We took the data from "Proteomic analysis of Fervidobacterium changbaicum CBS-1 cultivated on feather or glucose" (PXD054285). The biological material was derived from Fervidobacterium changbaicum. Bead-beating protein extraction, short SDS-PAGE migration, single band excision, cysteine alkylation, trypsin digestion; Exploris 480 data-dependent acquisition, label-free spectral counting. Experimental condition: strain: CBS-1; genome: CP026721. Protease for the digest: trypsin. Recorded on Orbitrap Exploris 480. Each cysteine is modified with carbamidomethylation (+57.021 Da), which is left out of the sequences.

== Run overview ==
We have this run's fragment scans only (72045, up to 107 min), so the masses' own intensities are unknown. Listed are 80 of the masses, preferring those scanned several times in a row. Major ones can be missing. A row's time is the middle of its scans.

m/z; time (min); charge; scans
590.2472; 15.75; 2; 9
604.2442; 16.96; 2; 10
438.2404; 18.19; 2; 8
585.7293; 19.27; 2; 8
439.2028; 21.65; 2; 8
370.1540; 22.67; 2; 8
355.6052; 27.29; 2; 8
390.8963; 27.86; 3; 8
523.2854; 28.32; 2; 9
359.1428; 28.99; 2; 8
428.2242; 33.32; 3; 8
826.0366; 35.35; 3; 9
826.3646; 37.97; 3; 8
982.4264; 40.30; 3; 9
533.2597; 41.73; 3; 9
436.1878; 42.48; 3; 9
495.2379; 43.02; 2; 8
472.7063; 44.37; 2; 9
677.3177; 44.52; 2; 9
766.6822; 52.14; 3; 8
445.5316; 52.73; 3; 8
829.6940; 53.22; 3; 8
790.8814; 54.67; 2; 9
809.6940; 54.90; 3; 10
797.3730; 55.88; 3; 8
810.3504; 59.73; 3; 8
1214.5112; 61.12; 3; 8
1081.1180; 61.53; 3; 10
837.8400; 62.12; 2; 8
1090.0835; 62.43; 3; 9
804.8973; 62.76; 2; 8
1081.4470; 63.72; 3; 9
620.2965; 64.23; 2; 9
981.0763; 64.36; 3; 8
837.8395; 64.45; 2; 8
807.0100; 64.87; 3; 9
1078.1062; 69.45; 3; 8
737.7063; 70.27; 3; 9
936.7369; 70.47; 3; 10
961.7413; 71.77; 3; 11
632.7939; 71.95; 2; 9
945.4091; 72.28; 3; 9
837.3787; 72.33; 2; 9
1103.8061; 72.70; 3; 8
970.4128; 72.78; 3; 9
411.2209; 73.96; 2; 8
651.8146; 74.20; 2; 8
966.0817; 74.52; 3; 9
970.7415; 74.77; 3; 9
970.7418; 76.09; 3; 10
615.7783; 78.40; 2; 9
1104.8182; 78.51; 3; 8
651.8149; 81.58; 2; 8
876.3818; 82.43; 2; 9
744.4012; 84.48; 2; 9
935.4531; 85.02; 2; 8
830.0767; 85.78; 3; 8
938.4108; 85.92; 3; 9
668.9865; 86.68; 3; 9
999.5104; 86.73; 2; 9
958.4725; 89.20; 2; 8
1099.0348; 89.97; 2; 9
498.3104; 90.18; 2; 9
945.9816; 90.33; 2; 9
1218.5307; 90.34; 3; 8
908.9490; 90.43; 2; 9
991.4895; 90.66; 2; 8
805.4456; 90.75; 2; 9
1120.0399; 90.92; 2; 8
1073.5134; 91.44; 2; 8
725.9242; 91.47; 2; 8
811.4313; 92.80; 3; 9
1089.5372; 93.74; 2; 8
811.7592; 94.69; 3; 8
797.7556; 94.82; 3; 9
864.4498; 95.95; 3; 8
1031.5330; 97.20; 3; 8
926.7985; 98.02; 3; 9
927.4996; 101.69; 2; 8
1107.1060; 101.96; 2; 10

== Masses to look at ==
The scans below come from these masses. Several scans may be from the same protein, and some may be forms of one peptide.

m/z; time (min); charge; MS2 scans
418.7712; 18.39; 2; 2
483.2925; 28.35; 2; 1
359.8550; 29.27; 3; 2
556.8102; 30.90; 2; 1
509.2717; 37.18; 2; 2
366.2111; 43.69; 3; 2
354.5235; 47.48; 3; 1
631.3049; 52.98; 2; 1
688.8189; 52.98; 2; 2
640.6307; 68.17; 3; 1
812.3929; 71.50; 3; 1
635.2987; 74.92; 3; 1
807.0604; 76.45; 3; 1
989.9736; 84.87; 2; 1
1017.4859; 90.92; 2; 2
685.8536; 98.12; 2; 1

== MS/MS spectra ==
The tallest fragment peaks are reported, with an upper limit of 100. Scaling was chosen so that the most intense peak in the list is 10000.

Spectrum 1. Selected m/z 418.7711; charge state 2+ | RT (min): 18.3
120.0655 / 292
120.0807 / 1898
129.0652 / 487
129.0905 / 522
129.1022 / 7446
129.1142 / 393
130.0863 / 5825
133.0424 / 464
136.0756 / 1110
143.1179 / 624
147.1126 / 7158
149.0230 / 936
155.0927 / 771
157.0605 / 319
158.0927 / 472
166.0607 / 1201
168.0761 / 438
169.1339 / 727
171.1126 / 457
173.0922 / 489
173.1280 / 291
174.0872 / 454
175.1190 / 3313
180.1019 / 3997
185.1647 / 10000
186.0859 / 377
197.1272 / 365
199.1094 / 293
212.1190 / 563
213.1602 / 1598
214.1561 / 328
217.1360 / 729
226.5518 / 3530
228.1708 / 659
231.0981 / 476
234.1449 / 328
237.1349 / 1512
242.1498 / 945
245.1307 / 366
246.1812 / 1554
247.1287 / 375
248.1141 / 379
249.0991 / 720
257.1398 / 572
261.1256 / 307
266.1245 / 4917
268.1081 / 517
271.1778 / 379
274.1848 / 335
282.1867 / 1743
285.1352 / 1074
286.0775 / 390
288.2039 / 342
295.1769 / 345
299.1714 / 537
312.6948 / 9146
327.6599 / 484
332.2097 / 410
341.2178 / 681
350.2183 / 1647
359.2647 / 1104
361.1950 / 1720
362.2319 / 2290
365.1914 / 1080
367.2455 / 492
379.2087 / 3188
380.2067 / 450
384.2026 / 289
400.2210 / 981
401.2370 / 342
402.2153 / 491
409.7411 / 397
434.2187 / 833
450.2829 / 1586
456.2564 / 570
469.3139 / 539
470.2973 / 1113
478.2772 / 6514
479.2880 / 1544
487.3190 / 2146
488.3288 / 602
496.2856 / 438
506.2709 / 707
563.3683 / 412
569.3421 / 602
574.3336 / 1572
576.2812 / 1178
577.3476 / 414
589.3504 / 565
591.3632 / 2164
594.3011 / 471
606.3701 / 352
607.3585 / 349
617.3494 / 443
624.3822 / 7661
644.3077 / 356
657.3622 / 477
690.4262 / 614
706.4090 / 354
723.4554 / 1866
Assigned peaks: [(147.1126, "y1 +K"), (246.1812, "y2 +V"), (359.2647, "y3 +L"), (487.3190, "y4 +Q"), (624.3822, "y5 +H"), (312.6948, "y5++"), (723.4554, "y6 +V"), (362.2319, "y6++"), (213.1602, "b2 +LV"), (350.2183, "b3 +H"), (478.2772, "b4 +Q"), (591.3632, "b5 +L"), (690.4262, "b6 +V"), (129.1022, "y1-H2O"), (130.0863, "y1-NH3"), (228.1708, "y2-H2O"), (469.3139, "y4-H2O"), (470.2973, "y4-NH3"), (607.3585, "y5-NH3"), (332.2097, "b3-H2O"), (574.3336, "b5-NH3"), (185.1647, "a2"), (450.2829, "a4"), (563.3683, "a5"), (214.1561, "internal-QL-CO"), (237.1349, "internal-VH"), (242.1498, "internal-QL"), (266.1245, "internal-HQ"), (341.2178, "internal-QLV"), (365.1914, "internal-VHQ"), (379.2087, "internal-HQL")]
Sequence: LVHQLVK
Est. probability: 0.99
Protein: L-lysine 2,3-aminomutase (ablA, A0ABX5QU99)

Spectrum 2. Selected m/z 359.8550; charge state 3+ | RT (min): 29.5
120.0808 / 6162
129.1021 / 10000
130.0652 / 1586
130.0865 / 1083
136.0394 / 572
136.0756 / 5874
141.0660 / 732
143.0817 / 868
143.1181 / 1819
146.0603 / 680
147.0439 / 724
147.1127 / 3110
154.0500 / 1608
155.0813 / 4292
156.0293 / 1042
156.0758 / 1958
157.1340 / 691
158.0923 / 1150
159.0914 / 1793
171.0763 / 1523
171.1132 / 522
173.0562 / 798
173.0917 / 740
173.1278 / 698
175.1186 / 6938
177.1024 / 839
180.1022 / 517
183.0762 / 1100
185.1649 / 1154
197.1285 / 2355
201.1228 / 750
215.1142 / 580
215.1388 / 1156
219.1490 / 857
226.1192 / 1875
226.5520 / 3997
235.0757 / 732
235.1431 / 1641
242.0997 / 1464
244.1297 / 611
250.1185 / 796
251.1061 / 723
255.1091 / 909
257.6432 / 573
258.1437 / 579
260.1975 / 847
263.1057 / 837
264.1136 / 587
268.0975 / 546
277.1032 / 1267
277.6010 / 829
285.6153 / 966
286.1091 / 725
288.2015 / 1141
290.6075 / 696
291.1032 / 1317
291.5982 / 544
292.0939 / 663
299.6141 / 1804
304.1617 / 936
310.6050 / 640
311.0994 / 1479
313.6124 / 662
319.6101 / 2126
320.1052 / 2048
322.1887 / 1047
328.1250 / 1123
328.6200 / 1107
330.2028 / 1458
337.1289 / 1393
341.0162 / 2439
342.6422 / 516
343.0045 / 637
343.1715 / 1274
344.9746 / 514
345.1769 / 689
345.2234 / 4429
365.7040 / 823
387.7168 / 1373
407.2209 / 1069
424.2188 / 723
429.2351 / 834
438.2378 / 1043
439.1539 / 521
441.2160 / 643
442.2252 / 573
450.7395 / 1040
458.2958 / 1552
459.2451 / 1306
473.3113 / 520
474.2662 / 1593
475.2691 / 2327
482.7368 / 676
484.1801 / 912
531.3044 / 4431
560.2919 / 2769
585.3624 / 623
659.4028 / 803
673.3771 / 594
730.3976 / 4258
Assigned peaks: [(175.1186, "y1 +R"), (322.1887, "y2 +F"), (459.2451, "y3 +H"), (560.2919, "y4 +T"), (673.3771, "y5 +L"), (730.3976, "y6 +G"), (365.7040, "y6++"), (482.7368, "y8++ +SM[Oxidation]"), (201.1228, "b2 +LS"), (158.0923, "y1-NH3"), (450.7395, "y8-CH4SO++"), (173.1278, "a2"), (120.0808, "imm F")]
Sequence: LSM[Oxidation]GLTHFR
Est. probability: 0.99
Protein: L-lysine 2,3-aminomutase (ablA, A0ABX5QU99)

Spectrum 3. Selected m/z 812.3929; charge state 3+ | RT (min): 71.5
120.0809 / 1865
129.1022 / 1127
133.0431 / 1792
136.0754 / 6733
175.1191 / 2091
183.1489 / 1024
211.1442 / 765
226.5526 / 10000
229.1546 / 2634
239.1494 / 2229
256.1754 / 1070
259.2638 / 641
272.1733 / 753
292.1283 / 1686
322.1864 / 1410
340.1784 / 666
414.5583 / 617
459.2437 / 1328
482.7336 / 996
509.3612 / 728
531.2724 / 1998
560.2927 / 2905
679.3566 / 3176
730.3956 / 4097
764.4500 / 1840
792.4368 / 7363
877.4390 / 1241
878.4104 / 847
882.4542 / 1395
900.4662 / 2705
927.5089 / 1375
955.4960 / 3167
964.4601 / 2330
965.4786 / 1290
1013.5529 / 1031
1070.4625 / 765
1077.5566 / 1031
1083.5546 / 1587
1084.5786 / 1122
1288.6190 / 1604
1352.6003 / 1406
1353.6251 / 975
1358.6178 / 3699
Against scan 2, this peptide measures about 1357.61 Da heavier. Shared peaks include that scan's y1, y2, y3, y4, y6 and y8++.
Assigned peaks: [(175.1191, "y1 +R"), (322.1864, "y2 +F"), (459.2437, "y3 +H"), (560.2927, "y4 +T"), (730.3956, "y6 +GL"), (877.4390, "y7 +M[Oxidation]"), (964.4601, "y8 +S"), (482.7336, "y8++"), (1077.5566, "y9 +L"), (1352.6003, "y11 +CD"), (256.1754, "b2 +VR"), (679.3566, "b5 +PYY"), (340.1784, "b5++"), (792.4368, "b6 +I"), (955.4960, "b7 +Y"), (1083.5546, "b8 +Q"), (1358.6178, "b10 +CD"), (900.4662, "y8-CH4SO"), (1013.5529, "y9-CH4SO"), (239.1494, "b2-NH3"), (120.0809, "b2-NH3++"), (927.5089, "a7"), (292.1283, "internal-YQ"), (133.0431, "imm C(cam)"), (136.0754, "imm Y")]
Sequence: VRPYYIYQCDLSM[Oxidation]GLTHFR
Est. probability: 0.99
Protein: L-lysine 2,3-aminomutase (ablA, A0ABX5QU99)

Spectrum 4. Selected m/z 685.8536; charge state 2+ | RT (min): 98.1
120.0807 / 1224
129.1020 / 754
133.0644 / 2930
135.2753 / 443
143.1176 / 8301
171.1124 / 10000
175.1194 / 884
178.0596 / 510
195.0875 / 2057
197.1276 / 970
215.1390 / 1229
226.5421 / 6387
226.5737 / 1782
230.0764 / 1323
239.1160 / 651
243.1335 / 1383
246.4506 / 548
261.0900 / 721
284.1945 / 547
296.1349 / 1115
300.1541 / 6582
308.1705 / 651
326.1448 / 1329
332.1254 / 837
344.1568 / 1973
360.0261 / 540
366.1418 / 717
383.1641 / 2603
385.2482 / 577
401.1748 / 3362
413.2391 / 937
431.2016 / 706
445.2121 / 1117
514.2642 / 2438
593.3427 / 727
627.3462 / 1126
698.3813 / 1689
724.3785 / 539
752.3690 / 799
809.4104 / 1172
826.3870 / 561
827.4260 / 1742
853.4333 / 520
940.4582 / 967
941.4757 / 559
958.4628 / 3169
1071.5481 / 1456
Assigned peaks: [(344.1568, "y3 +HTS"), (401.1748, "y4 +G"), (514.2642, "y5 +I"), (627.3462, "y6 +L"), (698.3813, "y7 +A"), (827.4260, "y8 +E"), (958.4628, "y9 +M"), (1071.5481, "y10 +I"), (171.1124, "b2 +GL"), (300.1541, "b3 +E"), (413.2391, "b4 +I"), (326.1448, "y3-H2O"), (383.1641, "y4-H2O"), (809.4104, "y8-H2O"), (940.4582, "y9-H2O"), (143.1176, "a2"), (195.0875, "internal-GH"), (215.1390, "internal-LE-CO"), (243.1335, "internal-LE"), (261.0900, "internal-ME"), (284.1945, "internal-LIG"), (296.1349, "internal-GHT"), (308.1705, "internal-IGH"), (332.1254, "internal-MEA"), (445.2121, "internal-IMEA")]
Sequence: GLEIMEALIGHTS
Est. probability: 0.99
Protein: L-lysine 2,3-aminomutase (ablA, A0ABX5QU99)

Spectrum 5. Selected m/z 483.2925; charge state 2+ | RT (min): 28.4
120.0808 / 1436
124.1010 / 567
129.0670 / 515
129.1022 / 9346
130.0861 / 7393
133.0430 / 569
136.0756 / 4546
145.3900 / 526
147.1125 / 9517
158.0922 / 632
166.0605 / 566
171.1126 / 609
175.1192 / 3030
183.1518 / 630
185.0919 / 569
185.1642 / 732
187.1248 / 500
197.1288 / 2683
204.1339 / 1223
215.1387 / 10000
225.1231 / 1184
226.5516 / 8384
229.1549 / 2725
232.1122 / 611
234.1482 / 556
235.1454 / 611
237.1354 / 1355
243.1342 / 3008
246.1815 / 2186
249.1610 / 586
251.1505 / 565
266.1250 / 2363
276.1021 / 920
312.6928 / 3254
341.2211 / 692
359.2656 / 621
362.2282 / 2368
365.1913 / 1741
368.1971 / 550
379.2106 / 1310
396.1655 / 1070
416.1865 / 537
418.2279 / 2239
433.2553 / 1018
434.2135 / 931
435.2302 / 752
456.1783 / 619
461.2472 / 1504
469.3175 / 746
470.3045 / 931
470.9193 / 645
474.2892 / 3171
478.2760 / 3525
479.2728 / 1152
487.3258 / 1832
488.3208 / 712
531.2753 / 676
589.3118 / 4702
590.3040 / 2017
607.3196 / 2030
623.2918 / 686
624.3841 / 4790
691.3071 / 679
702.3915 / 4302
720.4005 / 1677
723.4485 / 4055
Relative to scan 1, this peptide measures about 129.04 Da heavier. Shared peaks include that scan's y1, y2, y3, y4, y5, y5++, y6 and y6++. Moved by the same mass: scan 1's b4 to 607.3196 (b5 here), b5 to 720.4005 (b6 here).
Assigned peaks: [(147.1125, "y1 +K"), (246.1815, "y2 +V"), (359.2656, "y3 +L"), (487.3258, "y4 +Q"), (624.3841, "y5 +H"), (312.6928, "y5++"), (723.4485, "y6 +V"), (362.2282, "y6++"), (243.1342, "b2 +EL"), (607.3196, "b5 +VHQ"), (720.4005, "b6 +L"), (129.1022, "y1-H2O"), (130.0861, "y1-NH3"), (229.1549, "y2-NH3"), (470.3045, "y4-NH3"), (225.1231, "b2-H2O"), (461.2472, "b4-H2O"), (589.3118, "b5-H2O"), (702.3915, "b6-H2O"), (215.1387, "a2"), (474.2892, "precursor-H2O++"), (237.1354, "internal-VH"), (266.1250, "internal-HQ"), (341.2211, "internal-QLV"), (365.1913, "internal-VHQ"), (379.2106, "internal-HQL"), (478.2760, "internal-LVHQ")]
Sequence: ELVHQLVK
Est. probability: 0.99
Protein: L-lysine 2,3-aminomutase (ablA, A0ABX5QU99)

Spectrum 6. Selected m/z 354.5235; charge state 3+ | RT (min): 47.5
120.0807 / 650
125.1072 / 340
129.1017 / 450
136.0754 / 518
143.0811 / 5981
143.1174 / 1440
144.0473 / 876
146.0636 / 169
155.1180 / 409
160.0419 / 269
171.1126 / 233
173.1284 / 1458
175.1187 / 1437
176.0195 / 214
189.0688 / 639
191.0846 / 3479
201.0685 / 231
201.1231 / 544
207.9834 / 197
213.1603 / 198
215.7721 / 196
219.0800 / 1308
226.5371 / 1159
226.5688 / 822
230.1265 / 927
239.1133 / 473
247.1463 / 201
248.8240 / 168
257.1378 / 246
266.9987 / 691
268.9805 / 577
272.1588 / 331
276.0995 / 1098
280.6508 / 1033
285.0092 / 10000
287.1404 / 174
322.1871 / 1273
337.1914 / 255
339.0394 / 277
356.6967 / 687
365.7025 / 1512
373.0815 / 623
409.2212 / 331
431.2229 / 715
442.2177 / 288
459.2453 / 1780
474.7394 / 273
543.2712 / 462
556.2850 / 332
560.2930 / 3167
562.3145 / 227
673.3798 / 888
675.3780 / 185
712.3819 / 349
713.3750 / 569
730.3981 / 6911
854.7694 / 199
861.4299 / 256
Against scan 2, the neutral mass is about 15.99 Da lighter. Recurring here: that scan's b2, y1, y2, y3, y4, y5, y6 and y6++. Moved by the same mass, divided by the ion's charge: scan 2's y8++ to 474.7394.
Assigned peaks: [(175.1187, "y1 +R"), (322.1871, "y2 +F"), (459.2453, "y3 +H"), (230.1265, "y3++"), (560.2930, "y4 +T"), (280.6508, "y4++"), (673.3798, "y5 +L"), (337.1914, "y5++"), (730.3981, "y6 +G"), (365.7025, "y6++"), (431.2229, "y7++ +M"), (474.7394, "y8++ +S"), (201.1231, "b2 +LS"), (442.2177, "y3-NH3"), (543.2712, "y4-NH3"), (712.3819, "y6-H2O"), (713.3750, "y6-NH3"), (356.6967, "y6-H2O++"), (173.1284, "a2"), (143.1174, "internal-GL-CO"), (171.1126, "internal-GL"), (189.0688, "internal-MG"), (191.0846, "internal-SM-CO"), (201.0685, "internal-SM-H2O"), (219.0800, "internal-SM"), (239.1133, "internal-TH"), (272.1588, "internal-GLT"), (276.0995, "internal-SMG"), (409.2212, "internal-GLTH"), (120.0807, "imm F")]
Sequence: LSMGLTHFR
Est. probability: 0.99
Protein: L-lysine 2,3-aminomutase (ablA, A0ABX5QU99)

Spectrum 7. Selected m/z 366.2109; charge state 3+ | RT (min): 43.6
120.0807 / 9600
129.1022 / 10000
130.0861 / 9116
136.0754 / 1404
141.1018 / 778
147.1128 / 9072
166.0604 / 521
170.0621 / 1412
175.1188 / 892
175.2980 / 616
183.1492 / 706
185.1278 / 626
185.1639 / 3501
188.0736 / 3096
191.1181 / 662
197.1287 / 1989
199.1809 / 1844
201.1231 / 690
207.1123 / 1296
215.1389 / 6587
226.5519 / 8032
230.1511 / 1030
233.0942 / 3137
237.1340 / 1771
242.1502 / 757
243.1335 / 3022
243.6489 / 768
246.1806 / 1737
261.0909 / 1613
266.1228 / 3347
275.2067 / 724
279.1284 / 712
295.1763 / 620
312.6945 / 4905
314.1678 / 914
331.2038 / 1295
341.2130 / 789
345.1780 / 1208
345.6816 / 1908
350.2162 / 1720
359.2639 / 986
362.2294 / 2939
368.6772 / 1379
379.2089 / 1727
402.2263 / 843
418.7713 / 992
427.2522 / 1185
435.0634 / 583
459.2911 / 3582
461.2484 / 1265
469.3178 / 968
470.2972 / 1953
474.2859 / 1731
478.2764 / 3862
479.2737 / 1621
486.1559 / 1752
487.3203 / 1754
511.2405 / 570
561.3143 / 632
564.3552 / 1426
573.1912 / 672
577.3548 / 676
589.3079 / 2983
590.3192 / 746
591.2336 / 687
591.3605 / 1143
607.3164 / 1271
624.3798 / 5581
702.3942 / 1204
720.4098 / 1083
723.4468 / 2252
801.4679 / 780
Relative to scan 5, this peptide measures about 131.04 Da heavier. Recurring here: that scan's y1, y2, y3, y4, y5, y5++, y6 and y6++.
Assigned peaks: [(147.1128, "y1 +K"), (246.1806, "y2 +V"), (359.2639, "y3 +L"), (487.3203, "y4 +Q"), (624.3798, "y5 +H"), (312.6945, "y5++"), (723.4468, "y6 +V"), (362.2294, "y6++"), (418.7713, "y7++ +L"), (261.0909, "b2 +ME"), (129.1022, "y1-H2O"), (130.0861, "y1-NH3"), (470.2972, "y4-NH3"), (474.2859, "y8-H2O++"), (233.0942, "a2"), (350.2162, "internal-LVH"), (379.2089, "internal-HQL"), (478.2764, "internal-LVHQ")]
Sequence: MELVHQLVK
Est. probability: 0.99
Protein: L-lysine 2,3-aminomutase (ablA, A0ABX5QU99)

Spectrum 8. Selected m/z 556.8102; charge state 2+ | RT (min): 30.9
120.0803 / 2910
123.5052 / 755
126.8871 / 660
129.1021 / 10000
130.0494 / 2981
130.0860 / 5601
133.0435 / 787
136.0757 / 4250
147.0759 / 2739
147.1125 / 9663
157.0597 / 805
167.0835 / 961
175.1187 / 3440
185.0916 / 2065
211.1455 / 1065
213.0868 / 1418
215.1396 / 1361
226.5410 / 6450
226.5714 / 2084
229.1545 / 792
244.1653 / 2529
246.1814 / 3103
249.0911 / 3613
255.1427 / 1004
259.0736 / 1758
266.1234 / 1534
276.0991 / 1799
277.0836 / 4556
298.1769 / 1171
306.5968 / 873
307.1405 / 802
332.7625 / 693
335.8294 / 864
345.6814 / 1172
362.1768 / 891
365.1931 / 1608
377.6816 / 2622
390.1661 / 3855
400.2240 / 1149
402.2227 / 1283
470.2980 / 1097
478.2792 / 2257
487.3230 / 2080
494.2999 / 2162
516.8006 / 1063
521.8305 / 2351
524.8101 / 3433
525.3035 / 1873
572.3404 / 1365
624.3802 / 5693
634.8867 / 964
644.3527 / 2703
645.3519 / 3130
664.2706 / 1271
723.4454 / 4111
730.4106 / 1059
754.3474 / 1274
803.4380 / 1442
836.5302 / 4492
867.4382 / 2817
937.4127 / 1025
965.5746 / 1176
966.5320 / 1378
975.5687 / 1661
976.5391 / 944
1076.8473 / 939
Relative to scan 7, this peptide measures about 15.99 Da heavier. Shared peaks include that scan's y1, y2, y4, y5 and y6. Shifted by that mass: that scan's b2 to 277.0836.
Assigned peaks: [(147.1125, "y1 +K"), (246.1814, "y2 +V"), (487.3230, "y4 +QL"), (244.1653, "y4++"), (624.3802, "y5 +H"), (723.4454, "y6 +V"), (836.5302, "y7 +L"), (965.5746, "y8 +E"), (277.0836, "b2 +M[Oxidation]E"), (390.1661, "b3 +L"), (754.3474, "b6 +VHQ"), (377.6816, "b6++"), (867.4382, "b7 +L"), (129.1021, "y1-H2O"), (130.0860, "y1-NH3"), (229.1545, "y2-NH3"), (470.2980, "y4-NH3"), (213.0868, "b2-CH4SO"), (259.0736, "b2-H2O"), (803.4380, "b7-CH4SO"), (249.0911, "a2"), (362.1768, "a3"), (524.8101, "precursor-CH4SO++"), (266.1234, "internal-HQ"), (365.1931, "internal-VHQ"), (478.2792, "internal-LVHQ")]
Sequence: M[Oxidation]ELVHQLVK
Est. probability: 0.99
Protein: L-lysine 2,3-aminomutase (ablA, A0ABX5QU99)

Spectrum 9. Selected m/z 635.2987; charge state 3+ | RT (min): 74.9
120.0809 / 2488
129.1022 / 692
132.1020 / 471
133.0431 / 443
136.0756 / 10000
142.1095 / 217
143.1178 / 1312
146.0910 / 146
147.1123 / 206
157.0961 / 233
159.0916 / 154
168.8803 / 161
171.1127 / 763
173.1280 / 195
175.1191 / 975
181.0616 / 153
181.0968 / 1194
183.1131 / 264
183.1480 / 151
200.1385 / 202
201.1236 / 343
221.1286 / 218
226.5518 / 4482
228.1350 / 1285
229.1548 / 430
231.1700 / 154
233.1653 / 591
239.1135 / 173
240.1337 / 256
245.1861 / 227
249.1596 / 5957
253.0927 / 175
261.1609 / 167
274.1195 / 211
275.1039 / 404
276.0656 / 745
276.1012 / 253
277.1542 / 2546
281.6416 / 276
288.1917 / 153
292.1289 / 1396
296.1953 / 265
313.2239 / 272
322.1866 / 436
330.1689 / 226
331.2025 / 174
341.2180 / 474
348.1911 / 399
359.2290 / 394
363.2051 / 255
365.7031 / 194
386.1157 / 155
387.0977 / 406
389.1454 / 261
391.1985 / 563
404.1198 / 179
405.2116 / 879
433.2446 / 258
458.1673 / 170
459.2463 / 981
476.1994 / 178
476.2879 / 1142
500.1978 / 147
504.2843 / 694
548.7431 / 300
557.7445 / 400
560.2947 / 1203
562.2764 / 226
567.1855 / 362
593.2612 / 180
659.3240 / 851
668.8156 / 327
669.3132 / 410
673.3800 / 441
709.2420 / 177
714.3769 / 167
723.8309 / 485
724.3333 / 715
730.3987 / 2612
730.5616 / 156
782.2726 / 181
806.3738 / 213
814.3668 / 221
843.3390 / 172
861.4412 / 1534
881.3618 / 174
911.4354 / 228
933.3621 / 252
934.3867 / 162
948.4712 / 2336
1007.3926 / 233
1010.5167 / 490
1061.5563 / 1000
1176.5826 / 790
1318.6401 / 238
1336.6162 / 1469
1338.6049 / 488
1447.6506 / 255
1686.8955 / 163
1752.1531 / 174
Against scan 6, the neutral mass is about 842.33 Da heavier. Shared peaks include scan 6's y1, y2, y3, y4, y5, y6 and y6++.
Assigned peaks: [(175.1191, "y1 +R"), (322.1866, "y2 +F"), (459.2463, "y3 +H"), (560.2947, "y4 +T"), (673.3800, "y5 +L"), (730.3987, "y6 +G"), (365.7031, "y6++"), (861.4412, "y7 +M"), (948.4712, "y8 +S"), (1061.5563, "y9 +L"), (1176.5826, "y10 +D"), (1336.6162, "y11 +C"), (668.8156, "y11++"), (814.3668, "y13++ +YQ"), (277.1542, "b2 +YI"), (843.3390, "b6"), (1447.6506, "y12-NH3"), (723.8309, "y12-H2O++"), (724.3333, "y12-NH3++"), (249.1596, "a2"), (143.1178, "internal-GL-CO"), (171.1127, "internal-GL"), (173.1280, "internal-LS-CO"), (183.1131, "internal-LS-H2O"), (201.1236, "internal-LS"), (239.1135, "internal-TH"), (276.0656, "internal-CD"), (276.1012, "internal-SMG"), (292.1289, "internal-YQ"), (405.2116, "internal-IYQ"), (567.1855, "internal-YQCD"), (120.0809, "imm F"), (133.0431, "imm C(cam)"), (136.0756, "imm Y"), (669.3132, "y11++ isotope")]
Sequence: YIYQCDLSMGLTHFR
Est. probability: 0.99
Protein: L-lysine 2,3-aminomutase (ablA, A0ABX5QU99)

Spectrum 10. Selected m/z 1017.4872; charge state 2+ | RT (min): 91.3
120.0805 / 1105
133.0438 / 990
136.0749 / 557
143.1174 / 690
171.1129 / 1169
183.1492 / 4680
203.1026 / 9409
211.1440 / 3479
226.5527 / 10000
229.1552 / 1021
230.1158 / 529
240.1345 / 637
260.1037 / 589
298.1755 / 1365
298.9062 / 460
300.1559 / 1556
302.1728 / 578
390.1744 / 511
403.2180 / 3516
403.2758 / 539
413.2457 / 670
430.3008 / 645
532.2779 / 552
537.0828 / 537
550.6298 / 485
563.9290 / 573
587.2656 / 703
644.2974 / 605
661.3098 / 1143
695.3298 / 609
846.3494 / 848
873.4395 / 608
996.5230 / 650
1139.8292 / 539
Assigned peaks: [(203.1026, "y2 +PS"), (302.1728, "y3 +V"), (171.1129, "b2 +GL"), (300.1559, "b3 +E"), (873.4395, "b8"), (143.1174, "a2"), (120.0805, "imm F"), (133.0438, "imm C(cam)")]
Sequence: GLEIM[Oxidation]EALIGHTSGFCVPS
Est. probability: 0.90
Protein: L-lysine 2,3-aminomutase (ablA, A0ABX5QU99)

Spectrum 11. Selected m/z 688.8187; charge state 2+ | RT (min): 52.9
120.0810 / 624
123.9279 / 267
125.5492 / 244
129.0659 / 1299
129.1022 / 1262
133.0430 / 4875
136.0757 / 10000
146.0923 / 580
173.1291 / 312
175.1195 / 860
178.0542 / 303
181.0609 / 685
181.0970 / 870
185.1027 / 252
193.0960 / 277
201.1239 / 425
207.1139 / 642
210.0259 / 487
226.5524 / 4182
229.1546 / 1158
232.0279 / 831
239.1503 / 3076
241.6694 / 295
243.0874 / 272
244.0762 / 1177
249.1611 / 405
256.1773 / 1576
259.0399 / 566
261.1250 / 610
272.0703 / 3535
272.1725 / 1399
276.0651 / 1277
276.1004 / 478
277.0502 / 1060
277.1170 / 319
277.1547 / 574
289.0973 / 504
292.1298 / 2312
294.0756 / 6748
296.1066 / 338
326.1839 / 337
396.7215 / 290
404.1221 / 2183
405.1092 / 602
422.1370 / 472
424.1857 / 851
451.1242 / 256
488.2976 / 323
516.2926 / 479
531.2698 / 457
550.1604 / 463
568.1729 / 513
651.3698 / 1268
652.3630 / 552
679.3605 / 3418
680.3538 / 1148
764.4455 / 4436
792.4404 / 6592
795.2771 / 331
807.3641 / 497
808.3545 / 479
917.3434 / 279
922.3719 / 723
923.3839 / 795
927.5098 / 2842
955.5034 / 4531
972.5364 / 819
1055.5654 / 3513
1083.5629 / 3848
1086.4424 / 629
Compared with scan 3, this peptide measures about 1058.53 Da lighter. Recurring here: that scan's b2, b5, b6, b7 and b8.
Assigned peaks: [(294.0756, "y2 +CD"), (422.1370, "y3 +Q"), (256.1773, "b2 +VR"), (516.2926, "b4 +PY"), (679.3605, "b5 +Y"), (792.4404, "b6 +I"), (396.7215, "b6++"), (955.5034, "b7 +Y"), (1083.5629, "b8 +Q"), (276.0651, "y2-H2O"), (404.1221, "y3-H2O"), (405.1092, "y3-NH3"), (568.1729, "y4-NH3"), (239.1503, "b2-NH3"), (488.2976, "a4"), (764.4455, "a6"), (927.5098, "a7"), (1055.5654, "a8"), (249.1611, "internal-YI-CO"), (261.1250, "internal-PY"), (277.1547, "internal-YI"), (289.0973, "internal-QC"), (292.1298, "internal-YQ"), (424.1857, "internal-PYY"), (133.0430, "imm C(cam)"), (136.0757, "imm Y")]
Sequence: VRPYYIYQCD
Est. probability: 0.99
Protein: L-lysine 2,3-aminomutase (ablA, A0ABX5QU99)

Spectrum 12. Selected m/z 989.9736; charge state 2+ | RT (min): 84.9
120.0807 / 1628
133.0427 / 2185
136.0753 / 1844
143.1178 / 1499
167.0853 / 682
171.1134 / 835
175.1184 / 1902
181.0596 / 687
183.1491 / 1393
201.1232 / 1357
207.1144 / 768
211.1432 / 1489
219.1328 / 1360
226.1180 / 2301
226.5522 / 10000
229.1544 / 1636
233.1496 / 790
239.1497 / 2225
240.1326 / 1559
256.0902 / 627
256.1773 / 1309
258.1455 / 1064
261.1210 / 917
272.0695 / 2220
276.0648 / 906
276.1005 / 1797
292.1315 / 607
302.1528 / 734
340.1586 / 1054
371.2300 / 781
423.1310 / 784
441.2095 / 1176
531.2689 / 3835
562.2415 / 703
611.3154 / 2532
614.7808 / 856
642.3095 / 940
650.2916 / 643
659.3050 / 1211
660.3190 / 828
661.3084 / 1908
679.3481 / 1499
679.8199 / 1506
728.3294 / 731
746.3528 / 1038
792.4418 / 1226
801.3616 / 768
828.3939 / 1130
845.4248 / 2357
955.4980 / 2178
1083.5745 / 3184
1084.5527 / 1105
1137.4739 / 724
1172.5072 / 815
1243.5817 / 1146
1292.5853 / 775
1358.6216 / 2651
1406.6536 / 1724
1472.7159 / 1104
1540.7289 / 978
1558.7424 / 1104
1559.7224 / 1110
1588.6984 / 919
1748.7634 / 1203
Compared with scan 11, the neutral mass is about 602.31 Da heavier. The peaks in common include scan 11's b2, b5, b6, b7 and b8.
Assigned peaks: [(233.1496, "y2 +LT"), (256.1773, "b2 +VR"), (679.3481, "b5 +PYY"), (792.4418, "b6 +I"), (955.4980, "b7 +Y"), (1083.5745, "b8 +Q"), (1243.5817, "b9 +C"), (1358.6216, "b10 +D"), (679.8199, "b10++"), (1558.7424, "b12 +LS"), (239.1497, "b2-NH3"), (1540.7289, "b12-H2O"), (276.1005, "internal-SMG"), (302.1528, "internal-MGL"), (828.3939, "internal-PYYIYQ"), (133.0427, "imm C(cam)"), (136.0753, "imm Y")]
Sequence: VRPYYIYQCDLSMGLT
Est. probability: 0.99
Protein: L-lysine 2,3-aminomutase (ablA, A0ABX5QU99)

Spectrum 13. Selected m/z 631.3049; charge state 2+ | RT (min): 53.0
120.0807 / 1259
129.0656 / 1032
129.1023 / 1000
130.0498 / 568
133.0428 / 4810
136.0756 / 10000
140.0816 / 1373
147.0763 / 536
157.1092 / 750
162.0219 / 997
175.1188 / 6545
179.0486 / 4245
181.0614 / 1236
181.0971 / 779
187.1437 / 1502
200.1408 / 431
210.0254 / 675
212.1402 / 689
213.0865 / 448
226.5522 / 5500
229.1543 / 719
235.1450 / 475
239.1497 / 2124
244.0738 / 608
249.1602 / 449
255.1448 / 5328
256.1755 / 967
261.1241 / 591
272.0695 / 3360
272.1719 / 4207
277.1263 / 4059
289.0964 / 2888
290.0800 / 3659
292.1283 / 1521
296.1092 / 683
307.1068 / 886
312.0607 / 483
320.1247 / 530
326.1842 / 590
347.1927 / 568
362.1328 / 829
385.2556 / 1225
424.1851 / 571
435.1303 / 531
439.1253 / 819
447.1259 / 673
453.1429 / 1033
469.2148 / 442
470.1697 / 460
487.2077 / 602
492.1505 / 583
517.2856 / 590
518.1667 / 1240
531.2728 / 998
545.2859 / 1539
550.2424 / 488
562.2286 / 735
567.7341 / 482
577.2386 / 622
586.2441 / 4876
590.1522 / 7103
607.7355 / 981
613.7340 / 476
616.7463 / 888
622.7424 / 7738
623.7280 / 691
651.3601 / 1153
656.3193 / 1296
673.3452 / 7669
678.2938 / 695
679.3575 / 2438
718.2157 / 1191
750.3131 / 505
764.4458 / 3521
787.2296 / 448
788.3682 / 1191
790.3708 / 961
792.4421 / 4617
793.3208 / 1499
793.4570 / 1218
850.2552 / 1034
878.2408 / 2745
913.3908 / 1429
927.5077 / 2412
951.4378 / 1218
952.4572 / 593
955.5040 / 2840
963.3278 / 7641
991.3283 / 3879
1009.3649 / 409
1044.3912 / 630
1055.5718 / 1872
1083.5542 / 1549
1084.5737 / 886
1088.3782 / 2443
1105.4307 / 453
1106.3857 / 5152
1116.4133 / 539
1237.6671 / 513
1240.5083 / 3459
Compared with scan 11, the neutral mass is about 115.03 Da lighter. Shared peaks include that scan's b2, b5, b6, b7 and b8. Moved by the same mass: scan 11's y2 to 179.0486 (y1 here), y3 to 307.1068 (y2 here).
Assigned peaks: [(179.0486, "y1 +C"), (307.1068, "y2 +Q"), (470.1697, "y3 +Y"), (256.1755, "b2 +VR"), (679.3575, "b5 +PYY"), (792.4421, "b6 +I"), (955.5040, "b7 +Y"), (1083.5542, "b8 +Q"), (289.0964, "y2-H2O"), (290.0800, "y2-NH3"), (453.1429, "y3-NH3"), (239.1497, "b2-NH3"), (651.3601, "a5"), (764.4458, "a6"), (927.5077, "a7"), (1055.5718, "a8"), (133.0428, "imm C(cam)"), (136.0756, "imm Y")]
Sequence: VRPYYIYQC
Est. probability: 0.99
Protein: L-lysine 2,3-aminomutase (ablA, A0ABX5QU99)

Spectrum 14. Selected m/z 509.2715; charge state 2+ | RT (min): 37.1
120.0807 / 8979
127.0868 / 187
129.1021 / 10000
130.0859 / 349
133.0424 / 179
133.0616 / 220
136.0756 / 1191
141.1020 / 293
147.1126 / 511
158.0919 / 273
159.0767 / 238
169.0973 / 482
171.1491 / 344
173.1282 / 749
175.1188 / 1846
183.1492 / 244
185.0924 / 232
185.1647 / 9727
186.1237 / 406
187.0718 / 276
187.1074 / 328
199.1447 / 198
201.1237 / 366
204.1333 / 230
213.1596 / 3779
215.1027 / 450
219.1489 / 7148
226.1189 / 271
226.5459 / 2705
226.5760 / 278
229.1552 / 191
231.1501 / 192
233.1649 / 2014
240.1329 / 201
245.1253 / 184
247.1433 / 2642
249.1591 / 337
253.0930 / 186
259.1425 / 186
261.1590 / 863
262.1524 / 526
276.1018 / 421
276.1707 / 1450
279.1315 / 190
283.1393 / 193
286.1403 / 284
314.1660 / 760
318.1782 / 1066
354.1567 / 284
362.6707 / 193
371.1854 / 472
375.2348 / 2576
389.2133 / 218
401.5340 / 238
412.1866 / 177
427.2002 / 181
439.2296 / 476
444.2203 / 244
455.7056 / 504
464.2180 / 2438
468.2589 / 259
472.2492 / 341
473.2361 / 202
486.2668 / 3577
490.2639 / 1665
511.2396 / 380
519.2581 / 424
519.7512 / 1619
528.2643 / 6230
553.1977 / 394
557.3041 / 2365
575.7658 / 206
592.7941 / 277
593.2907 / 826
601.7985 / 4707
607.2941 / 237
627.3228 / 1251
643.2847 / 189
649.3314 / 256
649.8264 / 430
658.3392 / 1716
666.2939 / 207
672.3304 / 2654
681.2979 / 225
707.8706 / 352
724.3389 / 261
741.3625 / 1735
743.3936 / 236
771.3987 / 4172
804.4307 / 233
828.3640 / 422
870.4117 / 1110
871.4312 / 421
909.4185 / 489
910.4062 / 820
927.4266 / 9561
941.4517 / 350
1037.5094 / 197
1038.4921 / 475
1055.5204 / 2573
Assigned peaks: [(147.1126, "y1 +K"), (204.1333, "y2 +G"), (261.1590, "y3 +G"), (318.1782, "y4 +G"), (389.2133, "y5 +A"), (486.2668, "y6 +P"), (557.3041, "y7 +A"), (672.3304, "y8 +D"), (771.3987, "y9 +V"), (247.1433, "b2 +FV"), (871.4312, "b10"), (129.1021, "y1-H2O"), (130.0859, "y1-NH3"), (186.1237, "y2-H2O"), (187.1074, "y2-NH3"), (219.1489, "a2"), (226.1189, "internal-PAG"), (240.1329, "internal-APA"), (283.1393, "internal-PAGG"), (286.1403, "internal-VDA"), (120.0807, "imm F")]
Sequence: FVVDAPAGGGK
Est. probability: 0.99
Protein: L-lysine 2,3-aminomutase (ablA, A0ABX5QU99)

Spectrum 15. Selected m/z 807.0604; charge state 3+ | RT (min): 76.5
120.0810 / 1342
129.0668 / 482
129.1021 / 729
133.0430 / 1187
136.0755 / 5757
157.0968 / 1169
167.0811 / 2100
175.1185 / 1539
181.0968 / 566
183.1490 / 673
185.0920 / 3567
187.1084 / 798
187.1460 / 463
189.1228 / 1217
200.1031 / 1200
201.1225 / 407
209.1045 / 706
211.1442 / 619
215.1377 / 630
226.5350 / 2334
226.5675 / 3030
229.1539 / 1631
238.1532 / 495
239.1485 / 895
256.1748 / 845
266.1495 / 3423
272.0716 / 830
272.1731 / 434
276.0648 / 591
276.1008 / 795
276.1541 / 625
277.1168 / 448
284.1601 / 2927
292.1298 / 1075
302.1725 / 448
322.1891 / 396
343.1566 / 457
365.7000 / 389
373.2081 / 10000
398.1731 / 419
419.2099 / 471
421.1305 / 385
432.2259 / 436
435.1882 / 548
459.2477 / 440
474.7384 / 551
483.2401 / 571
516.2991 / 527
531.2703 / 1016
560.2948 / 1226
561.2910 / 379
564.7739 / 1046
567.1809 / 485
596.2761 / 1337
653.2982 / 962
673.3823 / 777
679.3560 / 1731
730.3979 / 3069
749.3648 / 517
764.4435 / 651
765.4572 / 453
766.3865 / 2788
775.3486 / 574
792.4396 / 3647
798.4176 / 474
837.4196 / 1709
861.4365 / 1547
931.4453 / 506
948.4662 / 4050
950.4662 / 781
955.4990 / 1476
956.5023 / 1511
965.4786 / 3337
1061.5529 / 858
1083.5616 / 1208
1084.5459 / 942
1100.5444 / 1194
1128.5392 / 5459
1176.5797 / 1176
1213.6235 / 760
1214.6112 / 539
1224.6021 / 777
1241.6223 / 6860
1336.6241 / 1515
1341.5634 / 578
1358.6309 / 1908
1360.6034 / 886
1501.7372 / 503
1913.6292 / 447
Compared with scan 3, this peptide measures about 16.00 Da lighter. The peaks in common include that scan's b7, b8, b10, y1, y2, y3, y4 and y6. Shifted by that mass, divided by the ion's charge: scan 3's y7 to 861.4365, y8 to 948.4662, y8++ to 474.7384, y9 to 1061.5529, y11 to 1336.6241.
Assigned peaks: [(175.1185, "y1 +R"), (322.1891, "y2 +F"), (459.2477, "y3 +H"), (560.2948, "y4 +T"), (673.3823, "y5 +L"), (730.3979, "y6 +G"), (365.7000, "y6++"), (861.4365, "y7 +M"), (948.4662, "y8 +S"), (474.7384, "y8++"), (1061.5529, "y9 +L"), (1176.5797, "y10 +D"), (1336.6241, "y11 +C"), (256.1748, "b2 +VR"), (516.2991, "b4 +PY"), (679.3560, "b5 +Y"), (792.4396, "b6 +I"), (955.4990, "b7 +Y"), (1083.5616, "b8 +Q"), (1358.6309, "b10 +CD"), (931.4453, "y8-NH3"), (239.1485, "b2-NH3"), (120.0810, "b2-NH3++"), (764.4435, "a6"), (276.1008, "internal-SMG"), (133.0430, "imm C(cam)"), (136.0755, "imm Y"), (956.5023, "b7 isotope")]
Sequence: VRPYYIYQCDLSMGLTHFR
Est. probability: 0.99
Protein: L-lysine 2,3-aminomutase (ablA, A0ABX5QU99)

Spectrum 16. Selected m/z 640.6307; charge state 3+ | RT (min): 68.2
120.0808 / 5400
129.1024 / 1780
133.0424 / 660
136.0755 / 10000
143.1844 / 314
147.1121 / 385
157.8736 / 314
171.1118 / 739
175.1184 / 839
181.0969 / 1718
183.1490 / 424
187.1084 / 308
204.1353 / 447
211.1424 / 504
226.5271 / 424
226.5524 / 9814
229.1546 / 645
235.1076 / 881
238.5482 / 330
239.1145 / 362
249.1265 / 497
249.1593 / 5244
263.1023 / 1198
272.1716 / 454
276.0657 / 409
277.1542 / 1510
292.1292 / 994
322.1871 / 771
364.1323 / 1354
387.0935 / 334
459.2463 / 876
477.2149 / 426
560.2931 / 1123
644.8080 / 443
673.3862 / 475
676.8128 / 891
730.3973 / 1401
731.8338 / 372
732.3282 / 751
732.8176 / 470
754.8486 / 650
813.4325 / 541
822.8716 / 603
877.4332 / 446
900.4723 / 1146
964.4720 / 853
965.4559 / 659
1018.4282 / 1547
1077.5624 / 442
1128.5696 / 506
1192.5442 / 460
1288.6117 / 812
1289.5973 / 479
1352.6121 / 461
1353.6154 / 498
Against scan 9, the neutral mass is about 16.00 Da heavier. The peaks in common include scan 9's b2, y1, y2, y3, y4, y5 and y6. Shifted by that mass, divided by the ion's charge: that scan's y7 to 877.4332, y8 to 964.4720, y9 to 1077.5624, y11 to 1352.6121, y11++ to 676.8128.
Assigned peaks: [(175.1184, "y1 +R"), (322.1871, "y2 +F"), (459.2463, "y3 +H"), (560.2931, "y4 +T"), (673.3862, "y5 +L"), (730.3973, "y6 +G"), (877.4332, "y7 +M[Oxidation]"), (964.4720, "y8 +S"), (1077.5624, "y9 +L"), (1352.6121, "y11 +CD"), (676.8128, "y11++"), (277.1542, "b2 +YI"), (813.4325, "y7-CH4SO"), (900.4723, "y8-CH4SO"), (1288.6117, "y11-CH4SO"), (644.8080, "y11-CH4SO++"), (731.8338, "y12-H2O++"), (732.3282, "y12-NH3++"), (249.1593, "a2"), (171.1118, "internal-GL"), (239.1145, "internal-TH"), (276.0657, "internal-CD"), (292.1292, "internal-YQ"), (120.0808, "imm F"), (133.0424, "imm C(cam)"), (136.0755, "imm Y"), (1353.6154, "y11 isotope")]
Sequence: YIYQCDLSM[Oxidation]GLTHFR
Est. probability: 0.99
Protein: L-lysine 2,3-aminomutase (ablA, A0ABX5QU99)

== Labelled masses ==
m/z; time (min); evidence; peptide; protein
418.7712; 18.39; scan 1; LVHQLVK; ablA
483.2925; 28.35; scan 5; ELVHQLVK; ablA
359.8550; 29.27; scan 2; LSM[Oxidation]GLTHFR; ablA
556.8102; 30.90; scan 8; M[Oxidation]ELVHQLVK; ablA
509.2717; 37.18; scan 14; FVVDAPAGGGK; ablA
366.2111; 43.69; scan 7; MELVHQLVK; ablA
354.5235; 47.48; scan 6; LSMGLTHFR; ablA
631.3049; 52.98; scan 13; VRPYYIYQC; ablA
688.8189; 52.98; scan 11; VRPYYIYQCD; ablA
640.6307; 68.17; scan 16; YIYQCDLSM[Oxidation]GLTHFR; ablA
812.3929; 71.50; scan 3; VRPYYIYQCDLSM[Oxidation]GLTHFR; ablA
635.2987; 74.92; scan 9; YIYQCDLSMGLTHFR; ablA
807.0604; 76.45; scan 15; VRPYYIYQCDLSMGLTHFR; ablA
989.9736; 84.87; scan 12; VRPYYIYQCDLSMGLT; ablA
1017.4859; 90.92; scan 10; GLEIM[Oxidation]EALIGHTSGFCVPS; ablA
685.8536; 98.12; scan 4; GLEIMEALIGHTS; ablA

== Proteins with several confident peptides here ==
- Scans 1, 2, 3, 4, 5, 6, 7, 8, 9, 10, 11, 12, 13, 14, 15 and 16: 12 peptides of L-lysine 2,3-aminomutase (ablA, A0ABX5QU99). These scans cover residues 275-283, 286-304 and 310-339 of its 427 residues.